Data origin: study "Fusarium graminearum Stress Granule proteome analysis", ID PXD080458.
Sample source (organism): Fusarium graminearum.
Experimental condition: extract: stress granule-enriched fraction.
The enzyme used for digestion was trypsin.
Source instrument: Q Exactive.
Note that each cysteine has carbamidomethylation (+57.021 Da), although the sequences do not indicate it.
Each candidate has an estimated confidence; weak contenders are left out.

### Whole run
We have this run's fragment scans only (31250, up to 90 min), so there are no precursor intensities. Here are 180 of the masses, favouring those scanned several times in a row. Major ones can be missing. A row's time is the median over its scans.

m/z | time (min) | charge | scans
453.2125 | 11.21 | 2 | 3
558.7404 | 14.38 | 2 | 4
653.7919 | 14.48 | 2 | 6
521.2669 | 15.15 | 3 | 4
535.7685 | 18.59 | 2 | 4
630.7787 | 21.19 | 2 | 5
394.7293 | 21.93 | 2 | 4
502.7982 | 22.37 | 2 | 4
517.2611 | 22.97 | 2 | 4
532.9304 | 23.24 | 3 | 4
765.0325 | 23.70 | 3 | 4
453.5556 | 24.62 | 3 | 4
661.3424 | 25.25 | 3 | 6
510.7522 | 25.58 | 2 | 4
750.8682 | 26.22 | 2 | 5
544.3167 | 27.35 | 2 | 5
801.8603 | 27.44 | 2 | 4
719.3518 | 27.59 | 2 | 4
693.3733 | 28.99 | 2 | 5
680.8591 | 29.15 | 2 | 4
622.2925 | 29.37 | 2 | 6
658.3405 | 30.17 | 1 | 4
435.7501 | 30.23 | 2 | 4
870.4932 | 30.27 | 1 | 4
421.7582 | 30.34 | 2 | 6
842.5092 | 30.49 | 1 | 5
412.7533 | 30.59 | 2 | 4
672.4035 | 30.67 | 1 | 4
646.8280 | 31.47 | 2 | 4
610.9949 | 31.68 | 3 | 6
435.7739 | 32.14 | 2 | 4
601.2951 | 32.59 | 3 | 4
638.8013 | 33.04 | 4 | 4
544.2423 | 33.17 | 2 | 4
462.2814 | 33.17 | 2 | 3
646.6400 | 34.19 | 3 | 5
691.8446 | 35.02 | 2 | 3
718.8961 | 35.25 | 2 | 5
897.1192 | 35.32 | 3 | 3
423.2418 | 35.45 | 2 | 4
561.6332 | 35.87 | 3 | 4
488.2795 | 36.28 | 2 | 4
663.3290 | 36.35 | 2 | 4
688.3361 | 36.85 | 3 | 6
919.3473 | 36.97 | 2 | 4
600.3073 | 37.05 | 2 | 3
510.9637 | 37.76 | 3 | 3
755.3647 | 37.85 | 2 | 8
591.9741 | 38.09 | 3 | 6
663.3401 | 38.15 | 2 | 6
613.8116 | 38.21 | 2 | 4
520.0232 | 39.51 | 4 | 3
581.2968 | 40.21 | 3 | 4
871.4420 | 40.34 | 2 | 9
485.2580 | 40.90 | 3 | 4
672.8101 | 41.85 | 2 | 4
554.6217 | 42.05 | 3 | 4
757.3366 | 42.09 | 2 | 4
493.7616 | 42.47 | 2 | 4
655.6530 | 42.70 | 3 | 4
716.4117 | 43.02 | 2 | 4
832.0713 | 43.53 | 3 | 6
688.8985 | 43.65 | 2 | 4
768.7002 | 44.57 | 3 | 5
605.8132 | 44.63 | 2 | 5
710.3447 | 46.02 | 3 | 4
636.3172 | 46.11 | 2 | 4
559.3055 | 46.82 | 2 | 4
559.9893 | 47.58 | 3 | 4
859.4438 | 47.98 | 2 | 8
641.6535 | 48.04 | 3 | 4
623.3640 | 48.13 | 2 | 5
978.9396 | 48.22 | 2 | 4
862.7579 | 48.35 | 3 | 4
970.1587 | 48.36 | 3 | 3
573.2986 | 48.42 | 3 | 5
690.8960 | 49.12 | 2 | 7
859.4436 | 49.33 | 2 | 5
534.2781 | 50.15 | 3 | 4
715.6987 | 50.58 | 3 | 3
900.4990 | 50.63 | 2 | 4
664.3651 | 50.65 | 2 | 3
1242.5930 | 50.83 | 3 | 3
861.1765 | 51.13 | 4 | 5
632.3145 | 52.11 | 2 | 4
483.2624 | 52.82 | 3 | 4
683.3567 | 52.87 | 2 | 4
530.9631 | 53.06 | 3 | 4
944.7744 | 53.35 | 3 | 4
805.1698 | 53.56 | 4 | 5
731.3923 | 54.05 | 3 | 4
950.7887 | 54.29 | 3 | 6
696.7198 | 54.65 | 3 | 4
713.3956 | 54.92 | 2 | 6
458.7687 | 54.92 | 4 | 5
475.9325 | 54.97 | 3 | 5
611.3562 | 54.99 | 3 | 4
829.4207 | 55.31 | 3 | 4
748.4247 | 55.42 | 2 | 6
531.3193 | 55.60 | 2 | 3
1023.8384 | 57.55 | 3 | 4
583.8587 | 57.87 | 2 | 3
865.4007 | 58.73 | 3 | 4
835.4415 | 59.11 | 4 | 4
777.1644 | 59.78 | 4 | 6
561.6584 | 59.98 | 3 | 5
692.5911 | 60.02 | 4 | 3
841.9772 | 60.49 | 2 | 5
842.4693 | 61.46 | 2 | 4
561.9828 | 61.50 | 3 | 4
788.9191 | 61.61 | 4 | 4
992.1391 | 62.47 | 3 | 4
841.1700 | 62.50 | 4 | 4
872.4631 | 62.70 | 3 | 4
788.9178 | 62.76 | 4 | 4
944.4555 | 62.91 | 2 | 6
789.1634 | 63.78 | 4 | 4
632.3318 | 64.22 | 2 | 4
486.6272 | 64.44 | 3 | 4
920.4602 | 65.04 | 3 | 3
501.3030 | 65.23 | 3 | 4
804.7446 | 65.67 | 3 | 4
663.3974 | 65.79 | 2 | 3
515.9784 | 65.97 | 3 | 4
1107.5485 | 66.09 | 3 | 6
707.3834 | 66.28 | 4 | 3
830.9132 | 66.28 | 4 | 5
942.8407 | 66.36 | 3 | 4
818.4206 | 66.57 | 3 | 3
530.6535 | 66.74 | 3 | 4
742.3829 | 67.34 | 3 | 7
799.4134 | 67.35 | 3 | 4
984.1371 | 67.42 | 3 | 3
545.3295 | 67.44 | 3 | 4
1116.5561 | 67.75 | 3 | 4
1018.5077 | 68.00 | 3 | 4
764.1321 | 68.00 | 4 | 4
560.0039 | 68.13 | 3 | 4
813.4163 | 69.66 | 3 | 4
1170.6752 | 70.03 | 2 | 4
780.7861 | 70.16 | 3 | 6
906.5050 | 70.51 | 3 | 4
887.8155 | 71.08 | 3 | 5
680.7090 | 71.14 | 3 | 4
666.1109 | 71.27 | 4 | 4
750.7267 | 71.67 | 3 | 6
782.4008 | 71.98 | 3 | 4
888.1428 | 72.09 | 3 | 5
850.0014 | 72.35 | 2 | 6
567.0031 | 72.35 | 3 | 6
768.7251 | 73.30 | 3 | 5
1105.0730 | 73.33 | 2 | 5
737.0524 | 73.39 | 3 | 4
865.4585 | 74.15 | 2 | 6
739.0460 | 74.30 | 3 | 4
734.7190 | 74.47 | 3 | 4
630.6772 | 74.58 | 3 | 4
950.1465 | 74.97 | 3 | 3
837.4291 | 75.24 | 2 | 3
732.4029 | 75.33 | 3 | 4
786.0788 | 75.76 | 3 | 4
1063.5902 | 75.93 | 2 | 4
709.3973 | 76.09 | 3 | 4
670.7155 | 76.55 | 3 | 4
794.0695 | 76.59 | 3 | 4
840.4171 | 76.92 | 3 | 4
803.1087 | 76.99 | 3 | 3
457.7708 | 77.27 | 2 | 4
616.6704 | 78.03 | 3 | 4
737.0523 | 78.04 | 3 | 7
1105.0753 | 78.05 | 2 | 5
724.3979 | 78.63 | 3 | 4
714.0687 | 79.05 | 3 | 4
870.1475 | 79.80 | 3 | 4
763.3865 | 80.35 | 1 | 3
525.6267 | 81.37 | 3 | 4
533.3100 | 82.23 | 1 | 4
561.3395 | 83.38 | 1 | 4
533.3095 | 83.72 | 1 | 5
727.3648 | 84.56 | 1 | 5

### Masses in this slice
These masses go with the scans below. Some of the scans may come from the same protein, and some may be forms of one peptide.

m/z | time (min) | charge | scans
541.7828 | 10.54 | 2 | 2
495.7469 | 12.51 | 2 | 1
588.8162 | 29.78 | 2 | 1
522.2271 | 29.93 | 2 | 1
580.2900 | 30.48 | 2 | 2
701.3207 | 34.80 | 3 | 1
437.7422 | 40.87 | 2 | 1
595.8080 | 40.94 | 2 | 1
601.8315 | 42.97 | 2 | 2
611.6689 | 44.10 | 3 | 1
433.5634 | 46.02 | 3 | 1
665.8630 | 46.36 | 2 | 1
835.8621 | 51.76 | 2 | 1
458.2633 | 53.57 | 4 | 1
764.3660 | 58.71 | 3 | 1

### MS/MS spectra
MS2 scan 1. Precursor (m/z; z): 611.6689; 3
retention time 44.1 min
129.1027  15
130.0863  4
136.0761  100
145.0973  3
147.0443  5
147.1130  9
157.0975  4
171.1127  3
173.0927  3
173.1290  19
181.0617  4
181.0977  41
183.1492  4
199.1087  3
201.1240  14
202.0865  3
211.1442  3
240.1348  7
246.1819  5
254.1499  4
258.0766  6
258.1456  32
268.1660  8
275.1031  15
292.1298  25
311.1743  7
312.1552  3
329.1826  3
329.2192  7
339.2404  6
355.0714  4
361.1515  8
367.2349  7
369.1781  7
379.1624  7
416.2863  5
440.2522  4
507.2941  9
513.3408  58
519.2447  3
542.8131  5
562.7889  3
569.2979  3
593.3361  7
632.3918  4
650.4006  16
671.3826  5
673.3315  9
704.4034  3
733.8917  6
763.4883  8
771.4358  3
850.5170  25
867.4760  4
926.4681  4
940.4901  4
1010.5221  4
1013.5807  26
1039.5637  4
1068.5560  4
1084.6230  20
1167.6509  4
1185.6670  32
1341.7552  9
Fragment ions:
ion	m/z
Imm-Y	136.08
y5	513.34
y11	1185.67
int(SLG)	258.15
y9	1013.58
b2	292.13
y8	850.52
y10	1084.62
int(SL-CO)	173.13
y6	650.40
y1-H2O	129.10
b2-NH3	275.10
int(SL)	201.12
y1	147.11
y9^2+	507.29
y13	1341.76
int(PGL)	268.17
b3-H2O	361.15
y7	763.49
int(QSL-H2O)	311.17
int(SLG-H2O)	240.13
b3	379.16
int(PGLV)	367.23
y11^2+	593.34
y4	416.29
y2	246.18
y10^2+	542.81
y13^2+	671.38
y11-H2O	1167.65
y1-NH3	130.09
int(GV)	157.10
int(QSL)	329.18
int(TA-CO)	145.10
y15^2+	771.44
int(TA)	173.09
int(LG)	171.11
Call: YQSLGVTAYSLHPGLVK 99%

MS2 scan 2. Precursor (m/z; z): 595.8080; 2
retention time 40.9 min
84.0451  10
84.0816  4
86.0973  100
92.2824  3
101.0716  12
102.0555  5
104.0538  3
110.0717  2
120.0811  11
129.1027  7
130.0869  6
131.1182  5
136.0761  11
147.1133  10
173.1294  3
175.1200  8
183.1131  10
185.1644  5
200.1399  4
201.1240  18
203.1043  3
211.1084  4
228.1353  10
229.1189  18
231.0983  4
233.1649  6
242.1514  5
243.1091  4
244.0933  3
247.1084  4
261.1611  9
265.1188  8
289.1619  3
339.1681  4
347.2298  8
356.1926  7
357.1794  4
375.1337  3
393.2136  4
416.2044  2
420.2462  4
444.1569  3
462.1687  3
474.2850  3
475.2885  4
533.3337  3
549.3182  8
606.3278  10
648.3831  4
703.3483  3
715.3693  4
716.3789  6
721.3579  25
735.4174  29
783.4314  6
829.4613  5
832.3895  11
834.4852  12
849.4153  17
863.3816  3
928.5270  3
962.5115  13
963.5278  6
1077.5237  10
Fragment ions:
ion	m/z
Imm-L/I	86.10
y6	721.36
a2	201.12
b2	229.12
y7	849.42
Imm-Q	101.07
y7-NH3	832.39
y1	147.11
y5	606.33
y9	1077.52
Imm-Q-NH3	84.05
y3	347.23
y1-H2O	129.10
y1-NH3	130.09
int(LQ)	242.15
y4	475.29
Imm-K-NH3	84.08
b2-H2O	211.11
int(DLQ)	357.18
y6-H2O	703.35
int(QD)	244.09
int(QDM)	375.13
int(DMQS)	462.17
Imm-M	104.05
y7-H2O^2+	416.20
Call: LDLQDMQSIK 99%
Likely co-fragmented peptide: LNQVSVFINR [z=2] - y1 175.12, b2 228.14, y2 289.16, b3 356.19, y4 549.32, y5 648.38, y6 735.42, y7 834.49

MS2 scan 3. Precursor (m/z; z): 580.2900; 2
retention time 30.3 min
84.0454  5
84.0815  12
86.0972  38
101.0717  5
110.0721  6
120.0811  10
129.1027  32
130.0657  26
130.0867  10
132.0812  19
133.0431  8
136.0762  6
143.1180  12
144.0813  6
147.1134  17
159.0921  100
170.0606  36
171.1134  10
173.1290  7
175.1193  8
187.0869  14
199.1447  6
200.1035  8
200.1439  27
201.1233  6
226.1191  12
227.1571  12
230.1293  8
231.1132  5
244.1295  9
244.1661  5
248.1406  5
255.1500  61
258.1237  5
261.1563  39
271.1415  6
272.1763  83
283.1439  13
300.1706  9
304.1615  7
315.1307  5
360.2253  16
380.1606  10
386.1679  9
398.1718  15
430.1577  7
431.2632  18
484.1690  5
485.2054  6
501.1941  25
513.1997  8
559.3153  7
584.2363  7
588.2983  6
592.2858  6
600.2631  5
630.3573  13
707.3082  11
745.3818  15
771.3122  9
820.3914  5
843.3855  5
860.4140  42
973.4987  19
Fragment ions:
ion	m/z
Imm-W	159.09
a2	272.18
y8	860.41
y2	261.16
Imm-L/I	86.10
y1-H2O	129.10
y9	973.50
y4	431.26
y1	147.11
y3	360.23
y7	745.38
y6	630.36
Imm-K-NH3	84.08
int(AV-CO)	143.12
y1-NH3	130.09
int(AV)	171.11
b2	300.17
int(DAQA)	386.17
y2-NH3	244.13
int(AQ)	200.10
y5	559.32
int(DDAQ)	430.16
int(AQA)	271.14
Imm-Q	101.07
int(DAQ)	315.13
Imm-Q-NH3	84.05
y8-NH3	843.39
Call: WLDDAQAVNK 99%

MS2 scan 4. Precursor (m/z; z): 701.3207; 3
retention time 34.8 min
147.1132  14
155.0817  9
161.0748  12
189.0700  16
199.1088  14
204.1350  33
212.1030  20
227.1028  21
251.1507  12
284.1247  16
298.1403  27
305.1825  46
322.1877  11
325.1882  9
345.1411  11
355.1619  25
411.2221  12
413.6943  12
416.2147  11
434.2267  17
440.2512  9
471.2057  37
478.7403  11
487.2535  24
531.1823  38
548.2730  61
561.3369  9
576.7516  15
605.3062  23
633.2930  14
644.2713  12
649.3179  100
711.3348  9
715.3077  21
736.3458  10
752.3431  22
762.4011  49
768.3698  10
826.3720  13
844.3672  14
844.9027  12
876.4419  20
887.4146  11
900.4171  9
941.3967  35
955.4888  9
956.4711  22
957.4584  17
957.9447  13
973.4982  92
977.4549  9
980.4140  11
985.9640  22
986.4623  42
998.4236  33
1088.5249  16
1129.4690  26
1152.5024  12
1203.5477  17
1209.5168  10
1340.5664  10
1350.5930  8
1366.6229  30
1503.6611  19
Fragment ions:
ion	m/z
y6	649.32
y9	973.50
y5	548.27
y7	762.40
y3	305.18
y18^2+ M+1	986.46
int(HYDD)	531.18
b17-NH3^2+	941.40
y2	204.14
y12	1366.62
int(PEA)	298.14
b10	1129.47
int(GPEA)	355.16
y9^2+	487.25
y13^2+	752.34
y18^2+	985.96
y9-NH3	956.47
int(PE)	227.10
int(PN)	212.10
y8	876.44
y13	1503.66
y4	434.23
y17^2+	957.46
y11	1203.55
y10	1088.52
b2	189.07
int(GPE)	284.12
y1	147.11
int(PE-CO)	199.11
int(PEAI)	411.22
int(IH)	251.15
a2	161.07
y9-NH3^2+	478.74
y4-H2O	416.21
int(TNE)	345.14
int(AIH)	322.19
b7	736.35
b12	1340.57
y16-NH3^2+	900.42
int(GP)	155.08
y9-H2O	955.49
int(PNL)	325.19
y18-NH3^2+	977.45
Call: MGPEAIHYDDPNLTNETGK 99%

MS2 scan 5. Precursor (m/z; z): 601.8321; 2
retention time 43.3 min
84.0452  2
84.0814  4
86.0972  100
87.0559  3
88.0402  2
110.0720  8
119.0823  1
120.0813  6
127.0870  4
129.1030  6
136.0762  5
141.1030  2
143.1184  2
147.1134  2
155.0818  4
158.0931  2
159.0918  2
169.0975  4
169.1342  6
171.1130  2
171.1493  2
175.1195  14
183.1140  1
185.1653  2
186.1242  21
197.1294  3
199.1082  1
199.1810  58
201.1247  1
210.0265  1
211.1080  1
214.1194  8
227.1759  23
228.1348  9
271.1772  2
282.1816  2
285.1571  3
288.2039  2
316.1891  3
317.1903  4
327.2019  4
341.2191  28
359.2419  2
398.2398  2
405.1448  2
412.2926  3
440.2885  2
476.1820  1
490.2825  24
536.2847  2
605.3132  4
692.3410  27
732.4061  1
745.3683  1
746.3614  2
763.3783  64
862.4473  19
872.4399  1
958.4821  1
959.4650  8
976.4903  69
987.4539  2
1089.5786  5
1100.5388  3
Fragment ions:
ion	m/z
Imm-L/I	86.10
y9	976.49
y7	763.38
a2	199.18
b3	341.22
y6	692.34
y4	490.28
b2	227.18
int(NV-CO)	186.12
y8	862.45
y1	175.12
int(IN)	228.13
int(NV)	214.12
y9-NH3	959.47
y10	1089.58
y5	605.31
int(INV)	327.20
Imm-N	87.06
int(NVA)	285.16
a4	412.29
y2-NH3	271.18
int(VA)	171.11
y3	359.24
Imm-D	88.04
y2	288.20
int(INVA)	398.24
b4	440.29
int(VA-CO)	143.12
y1-NH3	158.09
y10-H2O^2+	536.28
int(ASDM)	405.14
y7-H2O	745.37
y9-H2O	958.48
Call: IINVASDMALR 99%

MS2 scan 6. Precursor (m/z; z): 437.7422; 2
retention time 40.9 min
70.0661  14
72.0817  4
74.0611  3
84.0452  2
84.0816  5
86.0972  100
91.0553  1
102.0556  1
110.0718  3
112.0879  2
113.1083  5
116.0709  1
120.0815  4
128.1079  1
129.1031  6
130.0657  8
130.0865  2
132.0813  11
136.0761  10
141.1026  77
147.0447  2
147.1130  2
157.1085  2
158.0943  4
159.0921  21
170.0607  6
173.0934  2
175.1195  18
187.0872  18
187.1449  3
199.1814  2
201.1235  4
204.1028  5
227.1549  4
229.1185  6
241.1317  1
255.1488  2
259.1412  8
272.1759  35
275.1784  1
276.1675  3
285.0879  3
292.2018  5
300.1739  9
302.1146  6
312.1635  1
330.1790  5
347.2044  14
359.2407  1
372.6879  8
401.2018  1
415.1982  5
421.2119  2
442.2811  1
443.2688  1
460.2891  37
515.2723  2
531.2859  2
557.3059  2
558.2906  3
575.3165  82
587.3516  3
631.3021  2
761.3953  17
Fragment ions:
ion	m/z
Imm-L/I	86.10
y5	575.32
y4	460.29
a2	272.18
Imm-W	159.09
y1	175.12
y6	761.40
y3	347.20
b2	300.17
y2-NH3	259.14
y6-NH3^2+	372.69
int(DL)	229.12
int(WD)	302.11
b3	415.20
y3-NH3	330.18
y1-NH3	158.09
int(DL-CO)	201.12
y2	276.17
Imm-T	74.06
y5-NH3	558.29
int(AT)	173.09
Imm-R-NH3	112.09
y1-H2O	157.11
y5-H2O	557.31
int(DLAT)	401.20
y4-H2O	442.28
Call: LWDLATR 99%

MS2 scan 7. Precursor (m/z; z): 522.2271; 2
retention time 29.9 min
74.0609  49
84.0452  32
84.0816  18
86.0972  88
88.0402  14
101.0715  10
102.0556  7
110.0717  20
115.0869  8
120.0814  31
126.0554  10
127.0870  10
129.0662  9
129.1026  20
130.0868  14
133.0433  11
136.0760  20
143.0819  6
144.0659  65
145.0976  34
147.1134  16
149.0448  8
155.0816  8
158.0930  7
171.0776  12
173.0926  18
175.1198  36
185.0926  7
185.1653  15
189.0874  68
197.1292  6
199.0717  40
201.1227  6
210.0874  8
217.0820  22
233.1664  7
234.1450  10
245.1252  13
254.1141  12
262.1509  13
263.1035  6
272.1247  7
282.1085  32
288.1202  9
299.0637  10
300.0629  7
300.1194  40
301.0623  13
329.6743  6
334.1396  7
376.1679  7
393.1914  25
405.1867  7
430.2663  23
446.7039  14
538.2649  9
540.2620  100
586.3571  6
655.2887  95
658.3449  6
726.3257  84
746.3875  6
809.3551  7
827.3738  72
Fragment ions:
ion	m/z
y4	540.26
y5	655.29
y6	726.33
y7	827.37
a2	189.09
Imm-T	74.06
b2-H2O	199.07
b3-H2O	300.12
y1	175.12
int(TA-CO)	145.10
Imm-F	120.08
y3	393.19
b2	217.08
int(TA)	173.09
a1	88.04
y2	262.15
y2-NH3	245.13
int(TAD)	288.12
int(TA-H2O)	155.08
y7-H2O	809.36
y7-H2O^2+	405.19
y1-NH3	158.09
y3-NH3	376.17
int(ADF)	334.14
int(DF)	263.10
Call: DTTADFMSR 99%

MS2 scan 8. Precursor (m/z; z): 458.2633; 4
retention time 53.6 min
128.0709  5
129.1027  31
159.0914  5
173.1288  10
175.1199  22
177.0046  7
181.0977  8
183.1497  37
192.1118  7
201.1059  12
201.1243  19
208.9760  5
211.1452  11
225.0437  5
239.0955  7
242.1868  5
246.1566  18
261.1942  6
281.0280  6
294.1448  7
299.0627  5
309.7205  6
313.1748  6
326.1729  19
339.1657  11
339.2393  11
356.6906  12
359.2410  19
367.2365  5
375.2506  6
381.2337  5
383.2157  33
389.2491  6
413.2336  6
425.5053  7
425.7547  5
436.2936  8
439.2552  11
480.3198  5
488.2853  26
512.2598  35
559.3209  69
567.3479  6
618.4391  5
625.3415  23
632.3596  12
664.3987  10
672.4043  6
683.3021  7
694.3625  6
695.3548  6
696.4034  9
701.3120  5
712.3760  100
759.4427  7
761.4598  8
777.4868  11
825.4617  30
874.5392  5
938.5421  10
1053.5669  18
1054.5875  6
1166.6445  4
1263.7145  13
Fragment ions:
ion	m/z
y6	712.38
int(PL-CO)	183.15
y4	512.26
y3	383.22
y7	825.46
y5	625.34
y1	175.12
int(LS)	201.12
int(PID)	326.17
y2	246.16
y9	1053.57
y11	1263.71
y6^2+	356.69
y11^2+	632.36
a2	201.11
int(PL)	211.15
int(PIDL)	439.26
int(PLK)	339.24
int(LS-CO)	173.13
y8	938.54
y12^2+	696.40
int(PPLK)	436.29
y3^2+	192.11
y15^4+	425.51
y7^2+	413.23
y6-NH3	695.35
y6-H2O	694.36
y5^2+	313.17
int(LK)	242.19
y15^4+ M+1	425.75
y10	1166.64
Call: MPPLKPIDLLSLEHAR 99%

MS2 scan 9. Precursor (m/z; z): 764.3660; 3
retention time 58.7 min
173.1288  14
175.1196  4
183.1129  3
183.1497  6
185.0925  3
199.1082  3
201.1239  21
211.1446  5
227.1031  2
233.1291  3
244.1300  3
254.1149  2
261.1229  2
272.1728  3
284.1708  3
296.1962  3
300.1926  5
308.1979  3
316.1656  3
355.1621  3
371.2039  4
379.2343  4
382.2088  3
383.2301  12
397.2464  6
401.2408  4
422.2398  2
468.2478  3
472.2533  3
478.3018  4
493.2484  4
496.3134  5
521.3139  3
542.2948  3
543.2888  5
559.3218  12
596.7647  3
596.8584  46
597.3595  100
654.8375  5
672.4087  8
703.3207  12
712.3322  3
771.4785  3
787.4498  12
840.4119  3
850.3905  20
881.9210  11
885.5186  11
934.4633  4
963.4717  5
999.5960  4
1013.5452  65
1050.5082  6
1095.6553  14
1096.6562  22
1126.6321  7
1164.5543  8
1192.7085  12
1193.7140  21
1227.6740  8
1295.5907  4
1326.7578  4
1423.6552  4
Fragment ions:
ion	m/z
y7	850.39
y6	703.32
y16^2+	881.92
y10	1164.55
y9	1050.51
y8	963.47
y5	543.29
y13	1423.66
y11	1295.59
y3	371.20
y13^2+	712.33
y4	472.25
y2	284.17
Call: VGPSSTPLEGAMNSLFCATSHK 90%
Likely co-fragmented peptide: TVVTLPEPFASIPR [z=2] - y1 175.12, b2 201.12, y2 272.17, b3 300.19, b4 401.24, y7 787.45, y9 1013.55, y10 1126.63, y11 1227.67

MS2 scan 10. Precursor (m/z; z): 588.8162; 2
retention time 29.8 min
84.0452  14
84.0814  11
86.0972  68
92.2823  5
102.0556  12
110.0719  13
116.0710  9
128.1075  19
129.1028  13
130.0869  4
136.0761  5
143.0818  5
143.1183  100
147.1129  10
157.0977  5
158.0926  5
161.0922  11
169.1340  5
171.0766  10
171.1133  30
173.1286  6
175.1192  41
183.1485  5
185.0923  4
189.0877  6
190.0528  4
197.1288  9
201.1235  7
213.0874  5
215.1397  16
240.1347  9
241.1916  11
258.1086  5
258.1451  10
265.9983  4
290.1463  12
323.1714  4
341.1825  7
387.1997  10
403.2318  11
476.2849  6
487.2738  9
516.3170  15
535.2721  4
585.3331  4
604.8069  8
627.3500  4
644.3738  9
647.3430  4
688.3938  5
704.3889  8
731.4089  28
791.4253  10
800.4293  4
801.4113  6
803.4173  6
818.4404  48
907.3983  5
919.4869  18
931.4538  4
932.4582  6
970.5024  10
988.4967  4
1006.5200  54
Fragment ions:
ion	m/z
a2	143.12
Imm-L/I	86.10
y9	1006.52
y7	818.44
y1	175.12
b2	171.11
y6	731.41
y8	919.49
y4	516.32
Imm-Q-NH3	84.05
y2	290.15
y3	403.23
int(ST-CO)	161.09
b3	258.15
int(ST-H2O)	171.08
b3-H2O	240.13
y5	644.37
b4-H2O	341.18
int(IS)	201.12
int(IS-CO)	173.13
int(ST)	189.09
y7-NH3	801.41
y1-NH3	158.09
y5-NH3	627.35
y7-H2O	800.43
Call: GISTSSQLIDR 99%

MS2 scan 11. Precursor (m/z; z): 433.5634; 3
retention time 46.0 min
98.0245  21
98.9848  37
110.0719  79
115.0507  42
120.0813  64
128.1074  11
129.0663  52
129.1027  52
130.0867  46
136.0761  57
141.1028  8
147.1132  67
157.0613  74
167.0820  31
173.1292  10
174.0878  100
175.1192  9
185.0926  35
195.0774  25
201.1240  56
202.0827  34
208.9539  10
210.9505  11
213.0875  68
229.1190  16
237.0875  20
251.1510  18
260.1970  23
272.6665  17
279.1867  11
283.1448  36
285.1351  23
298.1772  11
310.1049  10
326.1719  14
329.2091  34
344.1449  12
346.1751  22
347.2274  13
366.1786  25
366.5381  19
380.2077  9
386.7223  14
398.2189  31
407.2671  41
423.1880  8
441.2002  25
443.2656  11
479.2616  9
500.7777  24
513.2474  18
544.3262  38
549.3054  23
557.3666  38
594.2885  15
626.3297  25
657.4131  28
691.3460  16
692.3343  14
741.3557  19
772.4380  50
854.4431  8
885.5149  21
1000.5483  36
Fragment ions:
ion	m/z
a2	174.09
Imm-H	110.07
int(PD)	213.09
y1	147.11
Imm-F	120.08
int(DL-CO)	201.12
y1-H2O	129.10
y6	772.44
y1-NH3	130.09
y3	407.27
y4	544.33
y8	1000.55
int(SP)	185.09
y5^2+	329.21
b2	202.08
int(LHF)	398.22
int(SP-H2O)	167.08
y5	657.41
int(DLH)	366.18
int(PDLD)	441.20
y8^2+	500.78
y9^2+	549.31
y2	260.20
int(HF)	285.14
y7	885.51
y9^3+	366.54
int(DLHF)	513.25
int(LH)	251.15
y4^2+	272.67
int(PDLDLH)	691.35
int(DL)	229.12
int(PDL)	326.17
y6^2+	386.72
int(DLD)	344.14
y7^2+	443.27
int(LDLH)	479.26
Call: NSPDLDLHFLK 99%

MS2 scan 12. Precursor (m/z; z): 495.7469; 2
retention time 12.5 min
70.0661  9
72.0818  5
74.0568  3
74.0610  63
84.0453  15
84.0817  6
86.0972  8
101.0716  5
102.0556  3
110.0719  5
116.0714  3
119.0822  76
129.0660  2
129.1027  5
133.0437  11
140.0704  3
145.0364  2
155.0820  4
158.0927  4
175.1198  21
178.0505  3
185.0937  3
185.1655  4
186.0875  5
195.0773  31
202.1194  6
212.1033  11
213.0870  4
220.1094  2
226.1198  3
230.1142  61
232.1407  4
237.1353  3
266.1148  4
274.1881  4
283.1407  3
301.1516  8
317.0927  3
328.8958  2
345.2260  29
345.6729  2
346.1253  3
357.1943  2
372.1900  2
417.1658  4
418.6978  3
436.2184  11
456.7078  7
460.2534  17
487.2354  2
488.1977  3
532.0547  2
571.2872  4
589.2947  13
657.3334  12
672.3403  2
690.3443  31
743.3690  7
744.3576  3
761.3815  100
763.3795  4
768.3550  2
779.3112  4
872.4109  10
Fragment ions:
ion	m/z
y7	761.38
a1	74.06
b2	230.11
y6	690.34
y3	345.23
y1	175.12
y4	460.25
Imm-E-H2O	84.05
y5	589.29
b2-H2O	212.10
y8-H2O^2+	436.22
y8-NH3	872.41
b3	301.15
y7-H2O	743.37
a2	202.12
Imm-V	72.08
Imm-Q	101.07
y1-NH3	158.09
int(ATED)	417.17
b2-NH3	213.09
y5-H2O	571.29
y2	274.19
Imm-E	102.06
y7-NH3	744.36
b3-H2O	283.14
int(TED)	346.13
y6-H2O	672.34
prec-NH3^2+	487.24
y7-H2O^2+	372.19
y6^2+	345.67
Call: TQATEDAVR 99%

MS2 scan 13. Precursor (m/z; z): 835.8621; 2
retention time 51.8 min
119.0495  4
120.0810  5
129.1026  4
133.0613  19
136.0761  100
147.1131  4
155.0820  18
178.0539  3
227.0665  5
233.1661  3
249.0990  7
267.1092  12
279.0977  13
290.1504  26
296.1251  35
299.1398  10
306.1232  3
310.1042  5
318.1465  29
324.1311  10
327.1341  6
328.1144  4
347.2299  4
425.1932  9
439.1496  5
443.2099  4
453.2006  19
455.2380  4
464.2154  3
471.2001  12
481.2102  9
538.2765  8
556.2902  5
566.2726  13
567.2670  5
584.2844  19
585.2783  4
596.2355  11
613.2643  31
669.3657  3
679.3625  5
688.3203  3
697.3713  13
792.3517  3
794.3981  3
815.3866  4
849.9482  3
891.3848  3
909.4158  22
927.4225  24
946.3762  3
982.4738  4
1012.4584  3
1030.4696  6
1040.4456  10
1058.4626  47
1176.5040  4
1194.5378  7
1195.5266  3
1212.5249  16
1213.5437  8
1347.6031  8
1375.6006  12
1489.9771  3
Fragment ions:
ion	m/z
Imm-Y	136.08
b9	1058.46
y2	296.13
y5	613.26
int(PGY)	318.15
b8	927.42
b8-H2O	909.42
b5	584.28
y1	133.06
int(PG)	155.08
y2-NH3	279.10
b6	697.37
b5-H2O	566.27
b4	471.20
b2	267.11
b12	1375.60
y5-NH3	596.24
b9-H2O	1040.45
b3	324.13
int(YY-CO)	299.14
int(PGYY)	481.21
y11	1347.60
b11-H2O	1194.54
b2-H2O	249.10
a9	1030.47
int(YY)	327.13
b6-H2O	679.36
Imm-F	120.08
a5	556.29
int(HGFI)	455.24
b8^2+	464.22
b3-H2O	306.12
Call: EHGFIIDDMPGYYN 99%

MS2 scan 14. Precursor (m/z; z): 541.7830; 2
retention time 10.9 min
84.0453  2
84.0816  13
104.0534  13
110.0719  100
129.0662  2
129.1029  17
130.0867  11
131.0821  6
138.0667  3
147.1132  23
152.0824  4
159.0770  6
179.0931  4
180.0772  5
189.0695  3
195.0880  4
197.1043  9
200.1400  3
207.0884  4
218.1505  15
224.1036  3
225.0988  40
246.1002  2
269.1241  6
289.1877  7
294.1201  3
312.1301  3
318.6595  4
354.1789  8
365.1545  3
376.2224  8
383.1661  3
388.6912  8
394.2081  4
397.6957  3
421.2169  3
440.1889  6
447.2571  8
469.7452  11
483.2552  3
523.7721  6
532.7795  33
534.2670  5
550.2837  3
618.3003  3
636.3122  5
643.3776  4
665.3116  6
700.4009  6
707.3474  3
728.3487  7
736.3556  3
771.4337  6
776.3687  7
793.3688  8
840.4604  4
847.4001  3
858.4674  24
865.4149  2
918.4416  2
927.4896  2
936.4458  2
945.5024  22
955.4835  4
Fragment ions:
ion	m/z
Imm-H	110.07
b2	225.10
prec-H2O^2+	532.78
y10	858.47
y1	147.11
y11	945.50
y1-H2O	129.10
y2	218.15
Imm-K-NH3	84.08
y1-NH3	130.09
a2	197.10
b9-H2O^2+	388.69
y4	376.22
b8^2+	354.18
y5	447.26
b9-H2O	776.37
y3	289.19
int(SA)	159.08
y8	700.40
b5	440.19
int(SA-CO)	131.08
y9	771.43
b6^2+	269.12
b7	636.31
y7	643.38
b7^2+	318.66
b2-H2O	207.09
y10-H2O	840.46
b10-H2O	847.40
b9^2+	397.70
b8	707.35
b3	312.13
b4	383.17
b3-H2O	294.12
y2-H2O	200.14
b7-H2O	618.30
b4-H2O	365.15
b10	865.41
b11	936.45
b11-H2O	918.44
int(AG)	129.07
y11-H2O	927.49
Call: HSSAGPVASAAK 99%

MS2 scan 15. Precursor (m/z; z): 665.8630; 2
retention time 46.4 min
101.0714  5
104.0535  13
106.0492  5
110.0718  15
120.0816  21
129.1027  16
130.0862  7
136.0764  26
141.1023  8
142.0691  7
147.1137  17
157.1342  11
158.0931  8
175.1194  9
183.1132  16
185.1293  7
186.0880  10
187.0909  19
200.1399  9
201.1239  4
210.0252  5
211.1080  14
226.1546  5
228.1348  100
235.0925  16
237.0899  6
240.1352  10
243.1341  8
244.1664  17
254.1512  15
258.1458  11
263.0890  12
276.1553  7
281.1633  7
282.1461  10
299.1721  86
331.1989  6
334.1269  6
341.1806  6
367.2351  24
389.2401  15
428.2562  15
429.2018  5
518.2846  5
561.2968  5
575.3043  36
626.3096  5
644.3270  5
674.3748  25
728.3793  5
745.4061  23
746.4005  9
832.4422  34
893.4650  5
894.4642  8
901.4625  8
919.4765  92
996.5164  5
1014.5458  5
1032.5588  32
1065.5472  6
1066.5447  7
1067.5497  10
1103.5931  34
Fragment ions:
ion	m/z
b2	228.13
y9	919.48
b3	299.17
y5	575.30
y11	1103.59
y8	832.44
y10	1032.56
y6	674.37
y7	745.41
y1	147.11
int(LS-H2O)	183.11
y1-H2O	129.10
y3	389.24
b2-NH3	211.11
int(AL-CO)	157.13
y2-H2O	258.15
b3-NH3	282.15
int(NA)	186.09
a2	200.14
int(NA-CO)	158.09
y9-H2O	901.46
int(EL)	243.13
int(AL)	185.13
y2	276.16
y1-NH3	130.09
b3-H2O	281.16
y4	518.28
y7-NH3	728.38
y10-H2O	1014.55
int(GELE)	429.20
int(LS)	201.12
Call: LNALSSAVGELEK 99%

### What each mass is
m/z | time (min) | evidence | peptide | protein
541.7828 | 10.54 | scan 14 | HSSAGPVASAAK | MICOS complex subunit MIC60 (A0A2H3HHQ8)
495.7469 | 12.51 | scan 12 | TQATEDAVR | MICOS complex subunit MIC60 (A0A2H3HHQ8)
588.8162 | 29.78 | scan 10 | GISTSSQLIDR | MICOS complex subunit MIC60 (A0A2H3HHQ8)
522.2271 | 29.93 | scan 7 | DTTADFMSR | Oxidoreductase (A0A679P7I8)
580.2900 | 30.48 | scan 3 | WLDDAQAVNK | Oxidoreductase (A0A679P7I8)
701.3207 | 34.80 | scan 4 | MGPEAIHYDDPNLTNETGK | Oxidoreductase (A0A679P7I8)
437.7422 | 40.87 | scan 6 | LWDLATR | Oxidoreductase (A0A679P7I8)
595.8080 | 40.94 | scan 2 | LDLQDMQSIK | Oxidoreductase (A0A679P7I8)
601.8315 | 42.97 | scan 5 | IINVASDMALR | Oxidoreductase (A0A679P7I8)
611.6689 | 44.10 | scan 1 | YQSLGVTAYSLHPGLVK | Oxidoreductase (A0A679P7I8)
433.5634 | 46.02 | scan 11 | NSPDLDLHFLK | Oxidoreductase (A0A679P7I8)
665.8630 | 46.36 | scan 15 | LNALSSAVGELEK | MICOS complex subunit MIC60 (A0A2H3HHQ8)
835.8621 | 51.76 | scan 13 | EHGFIIDDMPGYYN | Oxidoreductase (A0A679P7I8)
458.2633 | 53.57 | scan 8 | MPPLKPIDLLSLEHAR | MICOS complex subunit MIC60 (A0A2H3HHQ8)
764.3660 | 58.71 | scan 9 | VGPSSTPLEGAMNSLFCATSHK | Oxidoreductase (A0A679P7I8)

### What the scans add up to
- Scans 1, 2, 3, 4, 5, 6, 7, 9, 11 and 13: 10 peptides of Oxidoreductase (FUG_LOCUS145366, A0A679P7I8, Gibberella zeae). These scans cover residues 72-101, 163-192, 217-233, 254-275, 297-313 and 317-330 of its 330 residues.
- Scans 8, 10, 12, 14 and 15: 5 peptides of MICOS complex subunit MIC60 (FUG_LOCUS541945, A0A2H3HHQ8, Gibberella zeae). These scans cover residues 170-178, 195-206, 254-269, 426-438 and 508-518 of its 629 residues.